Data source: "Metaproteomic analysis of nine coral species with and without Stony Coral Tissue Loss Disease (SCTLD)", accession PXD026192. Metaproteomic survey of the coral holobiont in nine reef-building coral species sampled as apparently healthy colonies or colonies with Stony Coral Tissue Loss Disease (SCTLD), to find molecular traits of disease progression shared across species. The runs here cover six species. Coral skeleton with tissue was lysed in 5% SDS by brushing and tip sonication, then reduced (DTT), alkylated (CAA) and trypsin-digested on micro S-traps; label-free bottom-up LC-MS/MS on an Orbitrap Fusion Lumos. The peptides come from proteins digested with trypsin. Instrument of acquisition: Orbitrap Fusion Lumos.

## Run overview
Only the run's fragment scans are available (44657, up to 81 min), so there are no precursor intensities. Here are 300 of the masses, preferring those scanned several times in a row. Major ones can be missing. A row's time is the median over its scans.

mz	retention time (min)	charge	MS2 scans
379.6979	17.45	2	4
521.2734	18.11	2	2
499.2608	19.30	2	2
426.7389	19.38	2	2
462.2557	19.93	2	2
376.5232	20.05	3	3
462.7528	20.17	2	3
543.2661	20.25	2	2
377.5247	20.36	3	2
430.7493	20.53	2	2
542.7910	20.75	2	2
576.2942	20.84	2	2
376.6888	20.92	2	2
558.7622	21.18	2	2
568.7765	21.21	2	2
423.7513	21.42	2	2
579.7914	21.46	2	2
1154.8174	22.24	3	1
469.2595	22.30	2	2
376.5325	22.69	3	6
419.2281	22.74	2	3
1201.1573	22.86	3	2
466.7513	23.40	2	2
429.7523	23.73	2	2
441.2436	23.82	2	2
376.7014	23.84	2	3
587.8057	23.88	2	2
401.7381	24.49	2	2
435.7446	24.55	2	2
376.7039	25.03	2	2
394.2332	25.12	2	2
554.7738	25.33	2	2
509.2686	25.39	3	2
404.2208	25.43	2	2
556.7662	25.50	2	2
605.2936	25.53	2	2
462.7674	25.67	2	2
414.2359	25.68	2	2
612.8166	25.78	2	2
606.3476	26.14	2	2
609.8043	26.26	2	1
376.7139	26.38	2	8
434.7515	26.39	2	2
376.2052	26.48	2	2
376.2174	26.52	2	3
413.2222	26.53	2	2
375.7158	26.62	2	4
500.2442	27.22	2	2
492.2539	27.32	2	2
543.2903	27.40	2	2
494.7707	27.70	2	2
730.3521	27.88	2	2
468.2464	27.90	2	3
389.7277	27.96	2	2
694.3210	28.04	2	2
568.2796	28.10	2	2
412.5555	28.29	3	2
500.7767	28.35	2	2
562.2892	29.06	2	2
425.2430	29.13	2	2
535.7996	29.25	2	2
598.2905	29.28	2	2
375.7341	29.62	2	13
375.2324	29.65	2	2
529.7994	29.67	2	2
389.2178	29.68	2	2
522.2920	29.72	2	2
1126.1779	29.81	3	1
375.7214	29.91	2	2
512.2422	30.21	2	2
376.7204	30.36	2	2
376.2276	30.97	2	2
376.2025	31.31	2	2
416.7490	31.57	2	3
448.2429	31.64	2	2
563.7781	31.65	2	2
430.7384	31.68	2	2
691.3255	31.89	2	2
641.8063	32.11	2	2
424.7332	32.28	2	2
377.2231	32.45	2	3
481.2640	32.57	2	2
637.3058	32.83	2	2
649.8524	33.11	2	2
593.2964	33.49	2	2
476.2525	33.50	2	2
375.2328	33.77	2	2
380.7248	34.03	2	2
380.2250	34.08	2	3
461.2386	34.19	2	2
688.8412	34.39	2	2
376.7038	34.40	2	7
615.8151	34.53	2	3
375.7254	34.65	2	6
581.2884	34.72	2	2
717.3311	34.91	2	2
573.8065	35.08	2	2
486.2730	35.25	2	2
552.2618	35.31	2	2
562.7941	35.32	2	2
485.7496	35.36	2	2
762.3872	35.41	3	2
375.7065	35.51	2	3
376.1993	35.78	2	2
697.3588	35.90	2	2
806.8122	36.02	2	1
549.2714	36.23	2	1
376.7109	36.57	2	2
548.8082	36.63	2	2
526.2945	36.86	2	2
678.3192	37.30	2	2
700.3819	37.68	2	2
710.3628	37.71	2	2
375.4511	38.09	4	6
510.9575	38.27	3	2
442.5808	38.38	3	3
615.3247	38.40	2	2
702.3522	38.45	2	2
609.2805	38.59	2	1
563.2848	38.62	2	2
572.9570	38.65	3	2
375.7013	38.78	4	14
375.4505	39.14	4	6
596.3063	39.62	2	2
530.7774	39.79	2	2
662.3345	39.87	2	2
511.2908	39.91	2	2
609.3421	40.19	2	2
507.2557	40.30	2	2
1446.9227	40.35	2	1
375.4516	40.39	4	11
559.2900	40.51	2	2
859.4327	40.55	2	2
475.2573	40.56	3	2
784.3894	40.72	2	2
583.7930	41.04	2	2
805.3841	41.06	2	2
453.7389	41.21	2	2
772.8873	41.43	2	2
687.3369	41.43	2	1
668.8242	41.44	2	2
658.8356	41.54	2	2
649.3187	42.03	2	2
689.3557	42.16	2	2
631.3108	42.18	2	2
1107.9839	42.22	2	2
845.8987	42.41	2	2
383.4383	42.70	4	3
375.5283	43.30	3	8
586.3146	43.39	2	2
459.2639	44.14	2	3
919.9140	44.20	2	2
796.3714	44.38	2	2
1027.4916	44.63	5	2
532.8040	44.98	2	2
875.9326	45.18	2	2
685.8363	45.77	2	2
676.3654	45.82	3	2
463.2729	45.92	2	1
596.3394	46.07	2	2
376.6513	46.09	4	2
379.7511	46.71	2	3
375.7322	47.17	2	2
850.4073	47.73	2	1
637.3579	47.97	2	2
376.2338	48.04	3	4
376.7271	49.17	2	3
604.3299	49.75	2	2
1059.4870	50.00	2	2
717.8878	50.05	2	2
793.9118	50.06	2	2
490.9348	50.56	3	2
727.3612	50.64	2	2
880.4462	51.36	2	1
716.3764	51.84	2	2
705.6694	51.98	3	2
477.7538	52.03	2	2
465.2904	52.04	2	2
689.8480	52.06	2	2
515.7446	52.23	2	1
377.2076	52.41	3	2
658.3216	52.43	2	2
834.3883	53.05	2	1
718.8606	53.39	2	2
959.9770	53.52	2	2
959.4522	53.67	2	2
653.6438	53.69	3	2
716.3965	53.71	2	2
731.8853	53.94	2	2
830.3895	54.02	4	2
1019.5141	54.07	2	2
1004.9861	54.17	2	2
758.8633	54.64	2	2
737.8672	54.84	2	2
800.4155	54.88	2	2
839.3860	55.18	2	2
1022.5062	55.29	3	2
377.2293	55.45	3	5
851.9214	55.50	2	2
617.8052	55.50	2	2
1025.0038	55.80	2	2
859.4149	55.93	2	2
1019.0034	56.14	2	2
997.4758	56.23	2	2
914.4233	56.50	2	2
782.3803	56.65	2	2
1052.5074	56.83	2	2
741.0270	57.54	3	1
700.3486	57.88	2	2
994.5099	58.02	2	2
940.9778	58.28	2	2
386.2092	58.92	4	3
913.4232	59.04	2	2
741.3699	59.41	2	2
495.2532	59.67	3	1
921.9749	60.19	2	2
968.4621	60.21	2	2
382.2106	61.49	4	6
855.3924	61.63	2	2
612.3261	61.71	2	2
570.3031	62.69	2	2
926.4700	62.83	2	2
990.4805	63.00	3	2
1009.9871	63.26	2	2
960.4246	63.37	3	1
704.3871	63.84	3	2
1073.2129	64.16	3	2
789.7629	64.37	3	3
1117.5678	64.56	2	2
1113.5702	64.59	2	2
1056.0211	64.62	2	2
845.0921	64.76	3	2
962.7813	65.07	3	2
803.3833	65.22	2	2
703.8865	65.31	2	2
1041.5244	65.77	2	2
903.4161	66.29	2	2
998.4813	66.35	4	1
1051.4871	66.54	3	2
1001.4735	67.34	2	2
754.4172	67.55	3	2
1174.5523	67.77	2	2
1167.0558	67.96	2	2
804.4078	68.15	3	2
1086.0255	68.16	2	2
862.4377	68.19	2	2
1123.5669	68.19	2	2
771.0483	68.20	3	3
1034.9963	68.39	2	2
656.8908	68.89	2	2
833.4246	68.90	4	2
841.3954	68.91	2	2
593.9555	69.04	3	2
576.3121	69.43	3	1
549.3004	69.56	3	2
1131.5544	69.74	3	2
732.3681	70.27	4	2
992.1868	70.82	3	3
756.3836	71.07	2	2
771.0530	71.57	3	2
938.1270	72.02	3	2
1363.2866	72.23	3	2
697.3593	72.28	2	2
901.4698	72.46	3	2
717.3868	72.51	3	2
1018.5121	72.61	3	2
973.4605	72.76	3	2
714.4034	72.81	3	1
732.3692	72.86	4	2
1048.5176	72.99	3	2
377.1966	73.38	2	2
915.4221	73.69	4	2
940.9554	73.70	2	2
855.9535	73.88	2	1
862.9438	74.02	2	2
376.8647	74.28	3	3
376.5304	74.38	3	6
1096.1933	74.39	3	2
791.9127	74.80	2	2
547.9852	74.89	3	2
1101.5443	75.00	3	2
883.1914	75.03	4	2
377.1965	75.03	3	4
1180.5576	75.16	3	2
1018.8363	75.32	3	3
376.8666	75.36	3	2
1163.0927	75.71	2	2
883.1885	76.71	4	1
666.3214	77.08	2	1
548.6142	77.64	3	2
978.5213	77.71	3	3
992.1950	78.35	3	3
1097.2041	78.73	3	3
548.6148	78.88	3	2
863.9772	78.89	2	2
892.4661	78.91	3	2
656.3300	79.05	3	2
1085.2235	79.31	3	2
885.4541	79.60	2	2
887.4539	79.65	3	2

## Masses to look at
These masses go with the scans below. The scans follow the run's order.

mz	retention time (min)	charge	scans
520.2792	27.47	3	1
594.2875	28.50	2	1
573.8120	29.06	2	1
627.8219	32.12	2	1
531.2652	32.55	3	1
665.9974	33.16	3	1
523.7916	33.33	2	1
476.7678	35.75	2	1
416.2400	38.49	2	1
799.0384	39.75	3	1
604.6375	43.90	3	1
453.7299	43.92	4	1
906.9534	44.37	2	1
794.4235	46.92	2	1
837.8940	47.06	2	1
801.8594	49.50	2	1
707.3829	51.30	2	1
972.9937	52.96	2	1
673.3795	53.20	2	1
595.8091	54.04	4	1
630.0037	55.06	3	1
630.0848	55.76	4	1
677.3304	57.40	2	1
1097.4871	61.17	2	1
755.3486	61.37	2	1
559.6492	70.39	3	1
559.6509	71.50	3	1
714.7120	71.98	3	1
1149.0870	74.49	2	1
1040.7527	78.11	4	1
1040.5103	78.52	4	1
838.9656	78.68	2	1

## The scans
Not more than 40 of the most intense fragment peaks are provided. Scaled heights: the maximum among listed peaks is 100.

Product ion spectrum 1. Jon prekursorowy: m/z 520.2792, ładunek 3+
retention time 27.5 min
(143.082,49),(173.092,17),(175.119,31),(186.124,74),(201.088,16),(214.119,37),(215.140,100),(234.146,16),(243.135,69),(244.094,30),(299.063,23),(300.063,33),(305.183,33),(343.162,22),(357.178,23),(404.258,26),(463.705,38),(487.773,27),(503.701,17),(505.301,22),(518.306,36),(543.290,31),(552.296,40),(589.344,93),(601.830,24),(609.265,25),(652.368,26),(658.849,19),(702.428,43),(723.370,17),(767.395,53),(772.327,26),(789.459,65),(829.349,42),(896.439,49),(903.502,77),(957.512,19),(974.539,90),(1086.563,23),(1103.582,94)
Peak identities:
ion	m/z
y1 +R	175.119
y4 +NTK	518.306
y5 +A	589.344
y6 +L	702.428
y7 +S	789.459
y8 +N	903.502
y9 +A	974.539
y9^2	487.773
y10 +E	1103.582
y10^2	552.296
y11^2 +V	601.830
y12^2 +N	658.849
y13^2 +E	723.370
b2 +IE	243.135
b3 +N	357.178
y9-NH3	957.512
y10-NH3	1086.563
y10-H2O^2	543.290
a2	215.140
int EA-CO	173.092
int NV-CO	186.124
int EA	201.088
int NV	214.119
int EN	244.094
int ENV	343.162
Candidate: IENVEANSLANTKR [very high]

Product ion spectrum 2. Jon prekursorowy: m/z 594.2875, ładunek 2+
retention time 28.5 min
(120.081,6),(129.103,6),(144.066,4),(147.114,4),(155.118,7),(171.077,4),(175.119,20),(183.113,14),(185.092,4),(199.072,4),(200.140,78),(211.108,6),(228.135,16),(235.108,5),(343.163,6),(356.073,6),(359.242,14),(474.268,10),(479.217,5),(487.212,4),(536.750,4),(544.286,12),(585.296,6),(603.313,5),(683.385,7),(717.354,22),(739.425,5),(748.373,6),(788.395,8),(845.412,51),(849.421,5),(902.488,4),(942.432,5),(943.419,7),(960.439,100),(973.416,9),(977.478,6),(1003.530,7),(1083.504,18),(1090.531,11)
Peak identities:
ion	m/z
y1 +R	175.119
y3 +AL	359.242
y4 +D	474.268
y5 +E	603.313
y6 +N	717.354
y7 +A	788.395
y8 +G	845.412
y9 +D	960.439
b2 +NL	228.135
b3 +D	343.163
y5-H2O	585.296
y9-H2O	942.432
y9-NH3	943.419
b2-NH3	211.108
a2	200.140
Candidate: NLDGANEDALR [very high]

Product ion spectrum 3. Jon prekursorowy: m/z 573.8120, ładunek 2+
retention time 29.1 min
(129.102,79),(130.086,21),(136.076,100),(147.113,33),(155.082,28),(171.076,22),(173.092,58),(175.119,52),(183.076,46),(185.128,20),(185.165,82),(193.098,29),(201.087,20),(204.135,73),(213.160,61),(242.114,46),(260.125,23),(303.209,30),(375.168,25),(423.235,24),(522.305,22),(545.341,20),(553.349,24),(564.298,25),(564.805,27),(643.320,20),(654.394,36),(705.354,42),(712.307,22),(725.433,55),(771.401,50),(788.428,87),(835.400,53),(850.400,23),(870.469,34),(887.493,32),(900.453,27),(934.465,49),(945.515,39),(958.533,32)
Peak identities:
ion	m/z
y1 +R	175.119
y2 +K	303.209
y4 +IE	545.341
y6 +NE	788.428
y7 +V	887.493
y8 +A	958.533
b3 +TSA	260.125
y6-NH3	771.401
y7-NH3	870.469
b2-H2O	171.076
b3-H2O	242.114
precursor-H2O^2	564.805
Candidate: TSAVNEIEKR [very high]

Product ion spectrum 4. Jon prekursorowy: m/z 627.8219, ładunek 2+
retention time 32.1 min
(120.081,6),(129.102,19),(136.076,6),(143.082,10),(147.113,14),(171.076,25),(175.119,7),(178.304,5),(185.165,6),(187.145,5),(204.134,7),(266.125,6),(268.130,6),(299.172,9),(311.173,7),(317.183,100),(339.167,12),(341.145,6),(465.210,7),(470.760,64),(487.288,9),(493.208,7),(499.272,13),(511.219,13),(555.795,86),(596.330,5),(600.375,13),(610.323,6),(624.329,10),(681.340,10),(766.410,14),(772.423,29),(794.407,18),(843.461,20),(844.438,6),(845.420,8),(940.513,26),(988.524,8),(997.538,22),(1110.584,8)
Peak identities:
ion	m/z
y1 +K	147.113
y2 +G	204.134
y3 +P[Oxidation]	317.183
y5 +GL	487.288
y6 +L	600.375
y8 +GD	772.423
y9 +A	843.461
y10 +P	940.513
y10^2	470.760
y11 +G	997.538
y11^2	499.272
y12 +P[Oxidation]	1110.584
y12^2	555.795
y1-H2O	129.102
y3-H2O	299.172
b6-H2O	465.210
int P[Oxidation]G-CO	143.082
int P[Oxidation]G	171.076
int P[Oxidation]GP	268.130
int P[Oxidation]GPA	339.167
int PAGD	341.145
int P[Oxidation]GPAGD	511.219
Candidate: GSP[Oxidation]GPAGDLGLP[Oxidation]GK [high]

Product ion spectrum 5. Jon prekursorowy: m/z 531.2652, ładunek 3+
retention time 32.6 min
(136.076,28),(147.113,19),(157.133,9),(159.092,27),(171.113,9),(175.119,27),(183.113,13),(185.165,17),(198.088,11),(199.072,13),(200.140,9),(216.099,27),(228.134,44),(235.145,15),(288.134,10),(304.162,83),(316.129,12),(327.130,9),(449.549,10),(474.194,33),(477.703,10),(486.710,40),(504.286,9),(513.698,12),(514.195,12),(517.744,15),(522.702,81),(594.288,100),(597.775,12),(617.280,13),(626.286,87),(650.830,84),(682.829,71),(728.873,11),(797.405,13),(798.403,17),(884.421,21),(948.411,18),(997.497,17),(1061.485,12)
Peak identities:
ion	m/z
y1 +R	175.119
y2 +E	304.162
y9^2	597.775
y10^2 +G	626.286
y11^2 +L	682.829
b3 +AGV	228.134
y10-CH4SO^2	594.288
y10-H2O^2	617.280
y11-CH4SO^2	650.830
a3	200.140
Candidate: AGVLGTM[Oxidation]EELRDER [high]

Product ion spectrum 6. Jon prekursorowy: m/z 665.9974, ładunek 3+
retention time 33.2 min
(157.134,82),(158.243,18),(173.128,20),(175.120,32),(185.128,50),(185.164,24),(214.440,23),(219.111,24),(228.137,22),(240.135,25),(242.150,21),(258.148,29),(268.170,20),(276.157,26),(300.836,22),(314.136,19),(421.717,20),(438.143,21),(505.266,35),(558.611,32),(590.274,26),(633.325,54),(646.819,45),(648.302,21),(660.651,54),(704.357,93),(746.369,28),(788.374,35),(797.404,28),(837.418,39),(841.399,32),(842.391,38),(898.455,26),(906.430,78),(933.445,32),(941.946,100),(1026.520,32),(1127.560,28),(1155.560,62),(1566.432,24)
Peak identities:
ion	m/z
y2 +EK	276.157
y4 +TQ	505.266
y5 +Q	633.325
y6 +A	704.357
y15^2	906.430
y16^2 +A	941.946
b2 +LA	185.128
b8	898.455
b9 +Q	1026.520
b10 +E	1155.560
b11^2 +H	646.819
b13^2 +AQ	746.369
y2-H2O	258.148
y16-NH3^2	933.445
b14-NH3^2	788.374
a2	157.134
Candidate: LADELRAEQEHAQTQEK [very high]

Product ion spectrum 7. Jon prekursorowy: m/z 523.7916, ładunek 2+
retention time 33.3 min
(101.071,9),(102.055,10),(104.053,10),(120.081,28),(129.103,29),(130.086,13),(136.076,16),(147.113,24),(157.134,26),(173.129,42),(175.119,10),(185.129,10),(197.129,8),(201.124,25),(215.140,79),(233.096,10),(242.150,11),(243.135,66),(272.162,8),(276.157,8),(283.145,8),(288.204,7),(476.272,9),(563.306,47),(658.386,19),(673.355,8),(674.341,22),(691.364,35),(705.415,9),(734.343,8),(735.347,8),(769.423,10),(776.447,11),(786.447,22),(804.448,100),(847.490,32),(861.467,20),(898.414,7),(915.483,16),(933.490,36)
Peak identities:
ion	m/z
y1 +K	147.113
y2 +E	276.157
y4 +SL	476.272
y5 +S	563.306
y6 +Q	691.364
y7 +L	804.448
y8 +E	933.490
b2 +LE	243.135
y1-H2O	129.103
y1-NH3	130.086
y6-H2O	673.355
y6-NH3	674.341
y8-H2O	915.483
a2	215.140
int SL-CO	173.129
int SL	201.124
int LQ	242.150
immonium Q	101.071
immonium E	102.055
Candidate: LELQSSLEK [very high]

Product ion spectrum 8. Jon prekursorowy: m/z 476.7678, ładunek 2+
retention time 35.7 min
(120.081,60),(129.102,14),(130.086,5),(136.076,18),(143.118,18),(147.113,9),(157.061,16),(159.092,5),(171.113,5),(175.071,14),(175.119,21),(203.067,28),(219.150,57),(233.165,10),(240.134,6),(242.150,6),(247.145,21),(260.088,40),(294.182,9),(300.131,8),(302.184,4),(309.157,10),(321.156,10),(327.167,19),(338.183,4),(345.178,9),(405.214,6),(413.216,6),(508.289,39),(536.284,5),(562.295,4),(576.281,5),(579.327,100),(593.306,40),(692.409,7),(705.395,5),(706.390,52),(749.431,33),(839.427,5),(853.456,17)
Peak identities:
ion	m/z
y1 +K	147.113
y2 +F	294.182
y4 +NQ	536.284
y5 +G	593.306
y6 +I	706.390
y7 +F	853.456
b2 +VF	247.145
y1-H2O	129.102
y1-NH3	130.086
y3-NH3	405.214
y5-NH3	576.281
a2	219.150
int GNQ	300.131
int IGNQ	413.216
immonium F	120.081
Candidate: VFIGNQFK [very high]

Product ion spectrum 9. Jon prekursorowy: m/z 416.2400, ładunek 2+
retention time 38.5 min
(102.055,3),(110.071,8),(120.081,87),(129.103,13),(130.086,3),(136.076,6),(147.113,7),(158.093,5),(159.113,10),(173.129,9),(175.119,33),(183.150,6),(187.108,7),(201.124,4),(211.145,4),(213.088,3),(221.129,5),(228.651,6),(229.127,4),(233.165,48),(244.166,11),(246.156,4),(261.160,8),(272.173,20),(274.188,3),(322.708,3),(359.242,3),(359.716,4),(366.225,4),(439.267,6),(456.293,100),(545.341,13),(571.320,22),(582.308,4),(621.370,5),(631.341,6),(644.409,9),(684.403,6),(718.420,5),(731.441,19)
Peak identities:
ion	m/z
y1 +R	175.119
y2 +A	246.156
y3 +I	359.242
y4 +P	456.293
y4^2	228.651
y5 +D	571.320
y6 +L	684.403
b2 +FL	261.160
y1-NH3	158.093
y2-NH3	229.127
y4-NH3	439.267
a2	233.165
int PI-CO	183.150
int PI	211.145
int DP	213.088
immonium F	120.081
Candidate: FLDPIAR [very high]

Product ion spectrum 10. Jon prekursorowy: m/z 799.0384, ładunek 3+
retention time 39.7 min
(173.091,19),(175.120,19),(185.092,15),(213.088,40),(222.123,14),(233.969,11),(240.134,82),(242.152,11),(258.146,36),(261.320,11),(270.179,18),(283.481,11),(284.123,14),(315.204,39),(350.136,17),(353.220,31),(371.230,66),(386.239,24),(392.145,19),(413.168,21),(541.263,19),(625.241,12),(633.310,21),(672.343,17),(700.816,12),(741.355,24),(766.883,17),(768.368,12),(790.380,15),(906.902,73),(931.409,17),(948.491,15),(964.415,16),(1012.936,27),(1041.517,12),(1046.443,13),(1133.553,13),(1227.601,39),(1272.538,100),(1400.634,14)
Peak identities: no assignments
Candidate: none found

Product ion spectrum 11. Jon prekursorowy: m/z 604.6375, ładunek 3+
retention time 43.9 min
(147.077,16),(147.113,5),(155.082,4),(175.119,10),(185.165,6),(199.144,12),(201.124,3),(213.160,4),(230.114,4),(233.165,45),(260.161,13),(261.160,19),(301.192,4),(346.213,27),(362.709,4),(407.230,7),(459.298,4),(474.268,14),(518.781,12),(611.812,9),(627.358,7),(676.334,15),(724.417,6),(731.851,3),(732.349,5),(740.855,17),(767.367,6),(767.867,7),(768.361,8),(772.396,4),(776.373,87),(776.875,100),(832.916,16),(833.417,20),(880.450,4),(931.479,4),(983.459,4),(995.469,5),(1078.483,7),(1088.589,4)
Peak identities:
ion	m/z
y1 +R	175.119
y4 +EVA	474.268
y7 +KYD	880.450
y8^2 +R	518.781
y10^2 +AD	611.812
y11^2 +E	676.334
y12^2 +E	740.855
y13^2 +A	776.373
y14^2 +L	832.916
b2 +FL	261.160
y12-H2O^2	731.851
y12-NH3^2	732.349
y13-H2O^2	767.367
y13-NH3^2	767.867
a2	233.165
y13^2 isotope	776.875
y14^2 isotope	833.417
Candidate: FLAEEADRKYDEVAR [very high]

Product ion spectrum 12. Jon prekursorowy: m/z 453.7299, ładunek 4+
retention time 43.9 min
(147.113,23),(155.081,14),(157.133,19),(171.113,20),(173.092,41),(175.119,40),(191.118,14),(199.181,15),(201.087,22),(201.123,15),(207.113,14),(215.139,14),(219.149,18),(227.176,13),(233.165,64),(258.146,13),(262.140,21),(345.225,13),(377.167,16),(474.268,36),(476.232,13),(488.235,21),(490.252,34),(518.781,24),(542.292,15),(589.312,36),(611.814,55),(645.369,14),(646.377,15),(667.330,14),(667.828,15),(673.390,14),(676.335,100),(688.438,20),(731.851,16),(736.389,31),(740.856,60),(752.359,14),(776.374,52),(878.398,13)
Same neutral mass as scan 11, in a different charge state and at about the same time. Shared peaks include that scan's y1, y4, y8^2, y10^2, y11^2, y12^2 and y13^2.
Peak identities:
ion	m/z
y1 +R	175.119
y3 +VA	345.225
y4 +E	474.268
y6 +YD	752.359
y8^2 +RK	518.781
y10^2 +AD	611.814
y11^2 +E	676.335
y12^2 +E	740.856
y13^2 +A	776.374
y11-H2O^2	667.330
y11-NH3^2	667.828
y12-H2O^2	731.851
a2	233.165
int VA	171.113
int AE-CO	173.092
int AE	201.087
Candidate: FLAEEADRKYDEVAR [very high]

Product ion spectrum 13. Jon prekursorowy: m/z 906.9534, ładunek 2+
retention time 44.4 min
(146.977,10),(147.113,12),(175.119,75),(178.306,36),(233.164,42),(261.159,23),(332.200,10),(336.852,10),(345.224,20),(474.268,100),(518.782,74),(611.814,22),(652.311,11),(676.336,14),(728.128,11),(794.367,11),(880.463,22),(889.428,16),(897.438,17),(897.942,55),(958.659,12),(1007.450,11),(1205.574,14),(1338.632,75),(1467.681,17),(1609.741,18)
Peak identities:
ion	m/z
y1 +R	175.119
y3 +VA	345.224
y4 +E	474.268
y7 +KYD	880.463
y8^2 +R	518.782
y10^2 +AD	611.814
y11^2 +E	676.336
b2 +FL	261.159
b3 +A	332.200
b11	1338.632
b12 +E	1467.681
a2	233.164
precursor-H2O^2	897.438
precursor-NH3^2	897.942
Candidate: FLAEEADRKYDEVAR at M+1 [very high]

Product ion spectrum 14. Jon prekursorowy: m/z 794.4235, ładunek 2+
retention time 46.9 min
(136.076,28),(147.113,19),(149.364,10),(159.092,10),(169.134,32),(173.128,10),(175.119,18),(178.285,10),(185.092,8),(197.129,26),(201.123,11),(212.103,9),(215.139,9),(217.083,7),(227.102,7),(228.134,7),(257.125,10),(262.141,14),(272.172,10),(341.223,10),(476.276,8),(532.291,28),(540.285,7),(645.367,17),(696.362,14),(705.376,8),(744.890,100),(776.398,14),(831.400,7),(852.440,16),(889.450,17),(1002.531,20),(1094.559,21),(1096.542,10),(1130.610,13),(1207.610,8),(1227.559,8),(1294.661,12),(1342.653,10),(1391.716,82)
Peak identities:
ion	m/z
y1 +K	147.113
y2 +D	262.141
y4 +TL	476.276
y6 +TQ	705.376
y7 +F	852.440
y9 +NQ	1094.559
y11 +SI	1294.661
y12 +P	1391.716
y12^2	696.362
y13^2 +P	744.890
b2 +VP	197.129
a2	169.134
int SI-CO	173.128
int PS	185.092
int SI	201.123
int TL	215.139
int IN	228.134
Candidate: VPPSINQFTQTLDK [very high]

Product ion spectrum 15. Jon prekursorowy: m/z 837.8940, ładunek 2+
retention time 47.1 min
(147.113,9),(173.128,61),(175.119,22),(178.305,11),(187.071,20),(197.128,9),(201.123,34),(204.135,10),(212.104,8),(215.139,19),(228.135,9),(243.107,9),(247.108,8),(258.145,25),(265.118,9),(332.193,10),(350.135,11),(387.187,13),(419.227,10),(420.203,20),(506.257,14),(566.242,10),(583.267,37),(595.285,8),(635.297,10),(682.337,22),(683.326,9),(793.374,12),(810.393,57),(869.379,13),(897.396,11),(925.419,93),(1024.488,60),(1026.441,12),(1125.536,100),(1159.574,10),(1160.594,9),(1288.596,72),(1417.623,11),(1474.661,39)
Peak identities:
ion	m/z
y1 +R	175.119
y4 +GGM	420.203
y5 +Y	583.267
y6 +V	682.337
y7 +Q	810.393
y8 +D	925.419
y9 +V	1024.488
y10 +T	1125.536
y11 +Y	1288.596
y13 +GE	1474.661
b2 +SL	201.123
b3 +G	258.145
b4 +E	387.187
y5-NH3	566.242
a2	173.128
int GE	187.071
int QV	228.135
int YT-H2O	247.108
int YT	265.118
int GEY	350.135
Candidate: SLGEYTVDQVYGGMR [very high]
Probably mixed in: EIETYHNLLEGGQEDFESSGAGK, charge 3, m/z 837.39; its peaks: y1 147.113, y2 204.135, y4 332.193, y5 419.227, y6 506.257, y7 635.297, y9 897.396, y10 1026.441

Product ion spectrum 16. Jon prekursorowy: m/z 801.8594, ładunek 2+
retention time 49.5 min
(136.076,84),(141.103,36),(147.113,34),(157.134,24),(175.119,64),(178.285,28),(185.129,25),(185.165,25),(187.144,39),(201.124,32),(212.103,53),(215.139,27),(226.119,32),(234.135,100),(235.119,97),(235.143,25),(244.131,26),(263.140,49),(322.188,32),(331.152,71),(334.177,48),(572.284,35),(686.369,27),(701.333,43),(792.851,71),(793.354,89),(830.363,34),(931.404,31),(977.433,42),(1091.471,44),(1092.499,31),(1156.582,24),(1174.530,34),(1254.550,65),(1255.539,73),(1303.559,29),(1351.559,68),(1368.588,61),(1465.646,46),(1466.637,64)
Peak identities:
ion	m/z
y1 +R	175.119
y4 +FYS	572.284
y5 +E	701.333
y6 +E	830.363
y7 +F	977.433
y8 +N	1091.471
y9 +Y	1254.550
y10 +N	1368.588
y11 +P	1465.646
b2 +HP	235.119
y10-NH3	1351.559
b3-H2O	331.152
precursor-H2O^2	792.851
precursor-NH3^2	793.354
int PN	212.103
immonium Y	136.076
y11 isotope	1466.637
Candidate: HPNYNFEEFYSR [very high]

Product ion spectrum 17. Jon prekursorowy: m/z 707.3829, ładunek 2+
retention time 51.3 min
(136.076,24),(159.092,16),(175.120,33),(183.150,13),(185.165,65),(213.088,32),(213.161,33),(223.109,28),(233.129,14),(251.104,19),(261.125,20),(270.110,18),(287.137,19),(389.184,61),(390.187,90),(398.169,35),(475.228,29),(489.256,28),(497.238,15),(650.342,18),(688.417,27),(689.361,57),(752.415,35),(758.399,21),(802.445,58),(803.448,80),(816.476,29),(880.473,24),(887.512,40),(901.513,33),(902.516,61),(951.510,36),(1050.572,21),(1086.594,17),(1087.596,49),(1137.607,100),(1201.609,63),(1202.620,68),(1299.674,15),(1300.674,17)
Peak identities:
ion	m/z
y1 +R	175.120
y6	752.415
y7 +Q	880.473
y8 +A	951.510
y10 +SY	1201.609
y11 +V	1300.674
b2 +IV	213.161
y6-CH4SO	688.417
y7-CH4SO	816.476
y8-CH4SO	887.512
y9-CH4SO	1050.572
y10-CH4SO	1137.607
a2	185.165
immonium Y	136.076
y10 isotope	1202.620
Candidate: IVSYAQGFM[Oxidation]LLR [very high]

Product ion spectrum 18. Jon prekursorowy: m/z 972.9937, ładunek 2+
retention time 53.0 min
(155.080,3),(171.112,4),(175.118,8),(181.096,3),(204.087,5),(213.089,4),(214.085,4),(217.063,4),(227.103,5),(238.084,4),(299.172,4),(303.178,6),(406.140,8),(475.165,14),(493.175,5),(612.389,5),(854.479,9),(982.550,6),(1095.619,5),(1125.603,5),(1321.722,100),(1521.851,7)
Peak identities:
ion	m/z
y1 +R	175.118
y2 +Q	303.178
y5 +PLV	612.389
y7 +QN	854.479
y8 +Q	982.550
y9 +L	1095.619
y11 +PE	1321.722
y13 +SL	1521.851
b3-H2O	406.140
b4-H2O	493.175
int PE	227.103
Candidate: EFM[Oxidation]SLPELQQNPLVQR [very high]

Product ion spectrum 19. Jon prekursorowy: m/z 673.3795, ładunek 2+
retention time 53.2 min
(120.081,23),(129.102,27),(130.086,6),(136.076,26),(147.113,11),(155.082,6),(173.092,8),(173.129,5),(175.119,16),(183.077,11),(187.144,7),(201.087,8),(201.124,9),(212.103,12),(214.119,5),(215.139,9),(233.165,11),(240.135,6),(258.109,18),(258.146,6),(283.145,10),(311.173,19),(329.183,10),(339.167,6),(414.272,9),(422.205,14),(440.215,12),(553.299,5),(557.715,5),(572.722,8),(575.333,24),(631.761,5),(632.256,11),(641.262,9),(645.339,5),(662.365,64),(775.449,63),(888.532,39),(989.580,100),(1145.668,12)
Peak identities:
ion	m/z
y1 +R	175.119
y5	575.333
y6 +S	662.365
y7 +I	775.449
y8 +L	888.532
y9 +T	989.580
y11 +GV	1145.668
b2 +EA	201.087
b3 +G	258.109
y6-NH3	645.339
b2-H2O	183.077
b4-H2O	339.167
b5-H2O	440.215
b6-H2O	553.299
a2	173.092
int VT-CO	173.129
int TL-CO	187.144
int VT	201.124
int TL	215.139
int GVT-H2O	240.135
int GVT	258.146
int AGVT	329.183
immonium F	120.081
Candidate: EAGVTLISPFVGR [very high]

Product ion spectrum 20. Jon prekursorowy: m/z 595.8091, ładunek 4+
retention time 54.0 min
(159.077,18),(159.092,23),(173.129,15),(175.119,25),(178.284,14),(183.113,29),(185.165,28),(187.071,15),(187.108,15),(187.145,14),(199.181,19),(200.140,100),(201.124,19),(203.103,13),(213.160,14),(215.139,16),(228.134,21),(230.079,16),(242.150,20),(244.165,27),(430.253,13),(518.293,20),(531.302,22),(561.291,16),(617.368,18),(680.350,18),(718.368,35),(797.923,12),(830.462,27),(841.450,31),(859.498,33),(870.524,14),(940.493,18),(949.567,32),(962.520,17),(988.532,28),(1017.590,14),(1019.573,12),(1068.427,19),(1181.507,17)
Peak identities:
ion	m/z
y4	518.293
y5 +V	617.368
y7 +NK	859.498
y7^2	430.253
y13^2	797.923
y14^2 +S	841.450
y14^3	561.291
y16^2 +EI	962.520
y17^3 +D	680.350
y18^3 +N	718.368
b2 +NI	228.134
a2	200.140
Candidate: NINDEISHQDEIINKVNKEK [high]

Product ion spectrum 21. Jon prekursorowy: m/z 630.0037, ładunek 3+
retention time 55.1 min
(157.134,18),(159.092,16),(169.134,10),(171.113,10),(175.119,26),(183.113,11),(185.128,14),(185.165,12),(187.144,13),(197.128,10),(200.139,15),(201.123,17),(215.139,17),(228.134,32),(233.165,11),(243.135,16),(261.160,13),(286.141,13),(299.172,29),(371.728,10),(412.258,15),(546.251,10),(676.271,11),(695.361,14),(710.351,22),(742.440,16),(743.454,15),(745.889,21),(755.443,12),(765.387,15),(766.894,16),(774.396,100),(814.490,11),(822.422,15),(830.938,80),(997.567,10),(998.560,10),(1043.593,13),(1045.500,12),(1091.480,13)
Relative to scan 5, the neutral mass is about 296.22 Da heavier. Recurring here: that scan's b3. Shifted by that mass, divided by the ion's charge: that scan's y9^2 to 745.889 (y12^2 here), y10^2 to 774.396 (y13^2 here), y11^2 to 830.938 (y14^2 here).
Peak identities:
ion	m/z
y11^2	695.361
y12^2 +T	745.889
y13^2 +G	774.396
y14^2 +L	830.938
b3 +AGV	228.134
y2-NH3	201.123
y13-H2O^2	765.387
y14-NH3^2	822.422
a3	200.139
int LA-CO	157.134
int LG	171.113
int LA	185.128
int EL-CO	215.139
int EL	243.135
Candidate: AGVLGTMEELRDERLAK [high]

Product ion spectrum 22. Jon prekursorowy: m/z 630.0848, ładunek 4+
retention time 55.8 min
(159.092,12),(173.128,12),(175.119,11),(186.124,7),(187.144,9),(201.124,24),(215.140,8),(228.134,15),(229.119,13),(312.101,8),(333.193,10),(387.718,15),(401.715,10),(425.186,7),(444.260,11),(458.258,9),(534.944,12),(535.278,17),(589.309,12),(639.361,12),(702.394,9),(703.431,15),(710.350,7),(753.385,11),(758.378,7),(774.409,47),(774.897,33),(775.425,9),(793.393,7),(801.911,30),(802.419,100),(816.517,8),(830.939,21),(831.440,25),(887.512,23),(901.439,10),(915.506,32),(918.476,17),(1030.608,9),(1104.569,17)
Peak identities:
ion	m/z
y2 +WK	333.193
y5 +ANA	589.309
y6 +I	702.394
y8 +TD	918.476
y10 +SV	1104.569
y14^2	753.385
y15^2 +P	801.911
y15^3	534.944
b2 +LS	201.124
b6	639.361
b7 +Y	802.419
b7^2	401.715
b8 +L	915.506
b8^2	458.258
y8-NH3	901.439
y15-NH3^2	793.393
a2	173.128
a8	887.512
int GK	186.124
int DI	229.119
immonium W	159.092
y15^3 isotope	535.278
Candidate: LSNRPAYLPSEGKSVTDIANAWK [high]

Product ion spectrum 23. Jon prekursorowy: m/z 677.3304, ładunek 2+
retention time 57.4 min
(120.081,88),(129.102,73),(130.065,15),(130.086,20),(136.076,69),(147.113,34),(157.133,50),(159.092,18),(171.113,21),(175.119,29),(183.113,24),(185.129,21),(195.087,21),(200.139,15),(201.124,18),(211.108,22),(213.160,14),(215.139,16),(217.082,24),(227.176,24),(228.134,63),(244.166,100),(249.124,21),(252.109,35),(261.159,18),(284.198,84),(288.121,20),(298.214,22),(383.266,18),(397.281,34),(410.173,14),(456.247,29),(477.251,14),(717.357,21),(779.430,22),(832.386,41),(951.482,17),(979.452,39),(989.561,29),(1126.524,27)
Peak identities:
ion	m/z
y1 +K	147.113
y2 +P	244.166
y4 +PD	456.247
y7 +NFD	832.386
y8 +F	979.452
y9 +F	1126.524
b2 +LN	228.134
y1-H2O	129.102
y1-NH3	130.086
b2-NH3	211.108
a2	200.139
immonium F	120.081
Candidate: LNFFNFDPDPK [high]

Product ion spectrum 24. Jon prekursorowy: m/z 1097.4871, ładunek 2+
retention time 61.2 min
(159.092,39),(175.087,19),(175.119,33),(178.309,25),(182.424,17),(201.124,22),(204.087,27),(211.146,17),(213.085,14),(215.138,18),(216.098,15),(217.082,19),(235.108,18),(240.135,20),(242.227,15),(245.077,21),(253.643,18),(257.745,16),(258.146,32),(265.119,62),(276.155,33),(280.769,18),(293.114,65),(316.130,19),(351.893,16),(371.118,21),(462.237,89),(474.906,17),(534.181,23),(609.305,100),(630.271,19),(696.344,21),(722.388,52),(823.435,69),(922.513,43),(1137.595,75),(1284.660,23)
Peak identities:
ion	m/z
y2 +EK	276.155
y3 +W	462.237
y4 +F	609.305
y5 +L	722.388
y6 +T	823.435
y7 +V	922.513
y9 +SQ	1137.595
y10 +F	1284.660
b2 +YE	293.114
y2-H2O	258.146
b5-H2O	534.181
a2	265.119
int VT	201.124
int TL	215.138
int SQ	216.098
int ES	217.082
int FS	235.108
int DE	245.077
int WE	316.130
immonium W	159.092
Candidate: YESGDEDNFSQVTLFWEK [very high]

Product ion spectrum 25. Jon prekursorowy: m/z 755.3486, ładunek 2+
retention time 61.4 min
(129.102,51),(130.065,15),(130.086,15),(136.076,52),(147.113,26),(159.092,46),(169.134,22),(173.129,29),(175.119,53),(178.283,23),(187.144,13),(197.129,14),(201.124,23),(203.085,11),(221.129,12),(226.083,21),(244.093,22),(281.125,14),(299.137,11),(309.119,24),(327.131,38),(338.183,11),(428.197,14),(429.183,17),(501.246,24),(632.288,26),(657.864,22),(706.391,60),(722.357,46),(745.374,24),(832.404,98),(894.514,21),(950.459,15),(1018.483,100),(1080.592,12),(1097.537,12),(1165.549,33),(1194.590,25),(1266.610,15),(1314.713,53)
Peak identities:
ion	m/z
y1 +R	175.119
y2 +Y	338.183
y3 +Y	501.246
y4 +M	632.288
y5 +L	745.374
y6 +S	832.404
y7 +W	1018.483
y8 +F	1165.549
y9 +T	1266.610
b2 +EN	244.093
b2-H2O	226.083
b3-H2O	327.131
int SL-CO	173.129
int SL	201.124
immonium Y	136.076
immonium W	159.092
Candidate: ENTFWSLMYYR [very high]

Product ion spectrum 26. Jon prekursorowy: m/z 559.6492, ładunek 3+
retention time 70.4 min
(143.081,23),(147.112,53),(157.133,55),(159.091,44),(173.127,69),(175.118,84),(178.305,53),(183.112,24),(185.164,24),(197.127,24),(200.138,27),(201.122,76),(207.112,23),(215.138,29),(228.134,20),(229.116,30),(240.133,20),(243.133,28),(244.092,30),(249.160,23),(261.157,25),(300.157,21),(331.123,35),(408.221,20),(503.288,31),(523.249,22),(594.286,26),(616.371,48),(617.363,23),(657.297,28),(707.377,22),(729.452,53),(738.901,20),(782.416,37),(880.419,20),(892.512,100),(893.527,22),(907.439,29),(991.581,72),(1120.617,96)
Peak identities:
ion	m/z
y1 +R	175.118
y4 +EKA	503.288
y5 +L	616.371
y6 +L	729.452
y7 +Y	892.512
y8 +V	991.581
y9 +E	1120.617
y10^2 +I	617.363
y13^2 +GAD	738.901
y14^2 +S	782.416
b2 +LS	201.122
b2-H2O	183.112
b3-H2O	240.133
b13-H2O^2	707.377
a2	173.127
int KA	200.138
int IE-CO	215.138
int DI	229.116
int IE	243.133
int GAD	244.092
int SGAD	331.123
Candidate: LSGADIEVYLLEKAR [very high]

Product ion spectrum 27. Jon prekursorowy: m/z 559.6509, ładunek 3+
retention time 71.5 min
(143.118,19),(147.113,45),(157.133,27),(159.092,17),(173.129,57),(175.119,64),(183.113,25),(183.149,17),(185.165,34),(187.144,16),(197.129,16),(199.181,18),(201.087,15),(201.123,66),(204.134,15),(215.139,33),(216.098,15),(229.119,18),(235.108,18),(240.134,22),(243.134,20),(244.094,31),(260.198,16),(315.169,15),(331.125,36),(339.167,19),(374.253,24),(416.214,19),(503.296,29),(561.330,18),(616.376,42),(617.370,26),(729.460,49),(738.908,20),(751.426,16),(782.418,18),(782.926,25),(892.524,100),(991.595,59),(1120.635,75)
Same precursor as scan 26. Shared peaks include scan 26's y5, y6, y7, y8, y9, y10^2, y13^2 and y14^2.
Peak identities:
ion	m/z
y1 +R	175.119
y3 +KA	374.253
y4 +E	503.296
y5 +L	616.376
y6 +L	729.460
y7 +Y	892.524
y8 +V	991.595
y9 +E	1120.635
y10^2 +I	617.370
y13^2 +GAD	738.908
y14^2 +S	782.418
b2 +LS	201.123
b2-H2O	183.113
b3-H2O	240.134
a2	173.129
int IE-CO	215.139
int SGA	216.098
int DI	229.119
int IE	243.134
int GAD	244.094
int SGAD	331.125
y14^2 isotope	782.926
Candidate: LSGADIEVYLLEKAR [high]

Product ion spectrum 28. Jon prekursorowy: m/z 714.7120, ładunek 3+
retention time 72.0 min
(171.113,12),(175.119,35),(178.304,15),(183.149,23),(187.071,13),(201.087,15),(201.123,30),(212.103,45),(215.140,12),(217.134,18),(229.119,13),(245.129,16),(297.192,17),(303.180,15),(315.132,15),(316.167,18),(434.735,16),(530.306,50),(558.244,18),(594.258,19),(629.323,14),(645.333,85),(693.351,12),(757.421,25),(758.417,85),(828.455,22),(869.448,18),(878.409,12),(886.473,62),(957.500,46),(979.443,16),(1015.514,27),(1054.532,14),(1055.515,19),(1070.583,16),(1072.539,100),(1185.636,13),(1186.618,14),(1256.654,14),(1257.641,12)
Peak identities:
ion	m/z
y1 +R	175.119
y2 +Q	303.180
y4 +NL	530.306
y5 +D	645.333
y6 +I	758.417
y7 +Q	886.473
y8 +E	1015.514
y9 +G	1072.539
y10 +L	1185.636
y12^2 +AE	693.351
b7	757.421
b8 +A	828.455
b9 +E	957.500
b10 +L	1070.583
b12 +GE	1256.654
y7-NH3	869.448
y7-H2O^2	434.735
y9-H2O	1054.532
y9-NH3	1055.515
int VA	171.113
int AD	187.071
int AE	201.087
int ID-CO	201.123
int ID	229.119
int QAD	315.132
Candidate: KKQADSVAELGEQIDNLQR [very high]

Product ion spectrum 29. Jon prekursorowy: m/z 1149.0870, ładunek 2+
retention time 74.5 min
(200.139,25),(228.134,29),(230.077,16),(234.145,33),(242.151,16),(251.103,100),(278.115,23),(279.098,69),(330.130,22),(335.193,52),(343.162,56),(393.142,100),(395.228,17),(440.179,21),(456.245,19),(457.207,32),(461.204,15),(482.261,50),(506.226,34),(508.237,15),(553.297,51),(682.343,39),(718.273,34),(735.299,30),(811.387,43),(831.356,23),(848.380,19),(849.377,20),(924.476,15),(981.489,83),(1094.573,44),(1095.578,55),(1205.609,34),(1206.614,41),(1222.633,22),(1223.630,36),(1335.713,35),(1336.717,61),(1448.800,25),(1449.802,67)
Peak identities:
ion	m/z
y2 +SK	234.145
y3 +T	335.193
y4 +F	482.261
y5 +A	553.297
y6 +E	682.343
y7 +E	811.387
y8 +I	924.476
y9 +G	981.489
y10 +L	1094.573
y11 +Q	1222.633
y12 +L	1335.713
y13 +L	1448.800
b2 +DY	279.098
b3 +N	393.142
b4 +L	506.226
b6 +ND	735.299
b7 +I	848.380
y11-NH3	1205.609
b6-NH3	718.273
b7-NH3	831.356
a2	251.103
int NL-CO	200.139
int NL	228.134
int ND	230.077
int LQ	242.151
int YN	278.115
int EEA	330.130
int LND	343.162
int LNDI	456.245
int NLND	457.207
b7 isotope	849.377
y10 isotope	1095.578
y11-NH3 isotope	1206.614
y11 isotope	1223.630
y12 isotope	1336.717
y13 isotope	1449.802
Candidate: DYNLNDILLQLGIEEAFTSK at M+1 [high]

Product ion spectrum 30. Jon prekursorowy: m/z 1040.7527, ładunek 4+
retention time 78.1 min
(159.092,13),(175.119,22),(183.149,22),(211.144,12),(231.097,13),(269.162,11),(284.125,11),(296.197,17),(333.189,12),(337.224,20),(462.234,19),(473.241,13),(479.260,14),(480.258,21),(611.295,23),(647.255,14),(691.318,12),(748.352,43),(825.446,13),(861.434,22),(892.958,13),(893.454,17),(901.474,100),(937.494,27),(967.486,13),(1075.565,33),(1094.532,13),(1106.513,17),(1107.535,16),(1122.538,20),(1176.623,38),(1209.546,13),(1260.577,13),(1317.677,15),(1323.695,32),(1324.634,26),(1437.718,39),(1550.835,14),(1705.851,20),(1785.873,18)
Peak identities:
ion	m/z
y1 +R	175.119
y3 +AS	333.189
y4 +F	480.258
y5 +M	611.295
y6 +H	748.352
y7 +L	861.434
y9 +TL	1075.565
y10 +T	1176.623
y11 +F	1323.695
y12 +N	1437.718
y13 +I	1550.835
y16^2 +PGP	901.474
b10	1122.538
b11 +S	1209.546
y8-NH3^2	479.260
y16-NH3^2	892.958
b12-CH4SO	1260.577
a10	1094.532
int PI-CO	183.149
int PI	211.144
int DAP	284.125
y16-NH3^2 isotope	893.454
Candidate: GTFDEIGRM[Oxidation]VSDSELDSMLADAPGPINFTTLLHMFASR at M+2 [low]; alternatively GTFDEIGRMVSDSELDSM[Oxidation]LADAPGPINFTTLLHMFASR at M+2 [very low]

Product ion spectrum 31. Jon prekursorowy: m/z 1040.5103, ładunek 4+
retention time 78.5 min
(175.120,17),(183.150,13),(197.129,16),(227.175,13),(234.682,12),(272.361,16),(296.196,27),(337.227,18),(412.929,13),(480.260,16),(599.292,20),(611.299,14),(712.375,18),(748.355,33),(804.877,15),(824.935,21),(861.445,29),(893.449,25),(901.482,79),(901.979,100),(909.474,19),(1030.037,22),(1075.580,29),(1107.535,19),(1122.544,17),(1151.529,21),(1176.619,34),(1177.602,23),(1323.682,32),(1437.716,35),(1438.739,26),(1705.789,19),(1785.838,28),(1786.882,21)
Peak identities:
ion	m/z
y1 +R	175.120
y4 +FAS	480.260
y5 +M	611.299
y6 +H	748.355
y7 +L	861.445
y9 +TL	1075.580
y10 +T	1176.619
y11 +F	1323.682
y12 +N	1437.716
y16^2	901.482
y19^2 +ADA	1030.037
b10	1122.544
b32^2	1705.789
int LL	227.175
y16^2 isotope	901.979
Candidate: GTFDEIGRM[Oxidation]VSDSELDSMLADAPGPINFTTLLHMFASR at M+1 [low]; alternatively GTFDEIGRMVSDSELDSM[Oxidation]LADAPGPINFTTLLHMFASR at M+1 [very low]; alternatively GTFDEIGRM[Oxidation]VSDSELDSMLADAPGPIN[Deamidated]FTTLLHMFASR [very low]; alternatively GTFDEIGRMVSDSELDSMLADAP[Oxidation]GPINFTTLLHMFASR at M+1 [very low]

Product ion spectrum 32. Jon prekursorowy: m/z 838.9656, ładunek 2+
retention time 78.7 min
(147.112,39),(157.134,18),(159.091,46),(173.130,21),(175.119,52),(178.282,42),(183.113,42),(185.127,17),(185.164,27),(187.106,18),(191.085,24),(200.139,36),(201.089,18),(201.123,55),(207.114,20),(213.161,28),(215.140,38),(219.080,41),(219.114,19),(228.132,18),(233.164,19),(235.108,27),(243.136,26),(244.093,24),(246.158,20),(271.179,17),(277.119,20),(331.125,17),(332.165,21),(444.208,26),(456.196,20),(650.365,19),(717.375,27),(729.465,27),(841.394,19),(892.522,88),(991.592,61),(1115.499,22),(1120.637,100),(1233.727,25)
Same neutral mass as scan 26, at another charge, but 8 min later. Recurring here: scan 26's b2, y1, y6, y7, y8 and y9.
Peak identities:
ion	m/z
y1 +R	175.119
y2 +A	246.158
y6	729.465
y7 +Y	892.522
y8 +V	991.592
y9 +E	1120.637
y10 +I	1233.727
b2 +LS	201.123
b5 +GAD	444.208
b2-H2O	183.113
a2	173.130
int KA	200.139
int IE-CO	215.140
int IE	243.136
int GAD	244.093
int SGAD	331.125
Candidate: LSGADIEVYLLEKAR [very high]

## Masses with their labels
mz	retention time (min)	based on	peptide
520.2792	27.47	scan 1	IENVEANSLANTKR
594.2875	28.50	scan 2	NLDGANEDALR
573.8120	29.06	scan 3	TSAVNEIEKR
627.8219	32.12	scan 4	GSP[Oxidation]GPAGDLGLP[Oxidation]GK
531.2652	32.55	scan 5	AGVLGTM[Oxidation]EELRDER
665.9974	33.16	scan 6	LADELRAEQEHAQTQEK
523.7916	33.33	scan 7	LELQSSLEK
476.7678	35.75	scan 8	VFIGNQFK
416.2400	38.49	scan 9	FLDPIAR
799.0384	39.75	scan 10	unknown
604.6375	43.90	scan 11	FLAEEADRKYDEVAR
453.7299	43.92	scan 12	FLAEEADRKYDEVAR
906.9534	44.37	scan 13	FLAEEADRKYDEVAR at M+1
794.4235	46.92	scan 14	VPPSINQFTQTLDK
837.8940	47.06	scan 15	SLGEYTVDQVYGGMR
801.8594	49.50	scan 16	HPNYNFEEFYSR
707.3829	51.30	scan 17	IVSYAQGFM[Oxidation]LLR
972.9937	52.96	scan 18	EFM[Oxidation]SLPELQQNPLVQR
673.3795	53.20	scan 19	EAGVTLISPFVGR
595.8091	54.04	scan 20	NINDEISHQDEIINKVNKEK
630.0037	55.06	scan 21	AGVLGTMEELRDERLAK
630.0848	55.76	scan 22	LSNRPAYLPSEGKSVTDIANAWK
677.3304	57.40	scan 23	LNFFNFDPDPK
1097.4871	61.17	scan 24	YESGDEDNFSQVTLFWEK
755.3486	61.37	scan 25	ENTFWSLMYYR
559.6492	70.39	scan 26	LSGADIEVYLLEKAR
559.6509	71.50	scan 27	LSGADIEVYLLEKAR
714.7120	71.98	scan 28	KKQADSVAELGEQIDNLQR
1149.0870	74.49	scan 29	DYNLNDILLQLGIEEAFTSK at M+1
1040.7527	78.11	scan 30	GTFDEIGRM[Oxidation]VSDSELDSMLADAPGPINFTTLLHMFASR at M+2 (site uncertain)
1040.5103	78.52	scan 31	GTFDEIGRM[Oxidation]VSDSELDSMLADAPGPINFTTLLHMFASR at M+1 (modification uncertain)
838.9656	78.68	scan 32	LSGADIEVYLLEKAR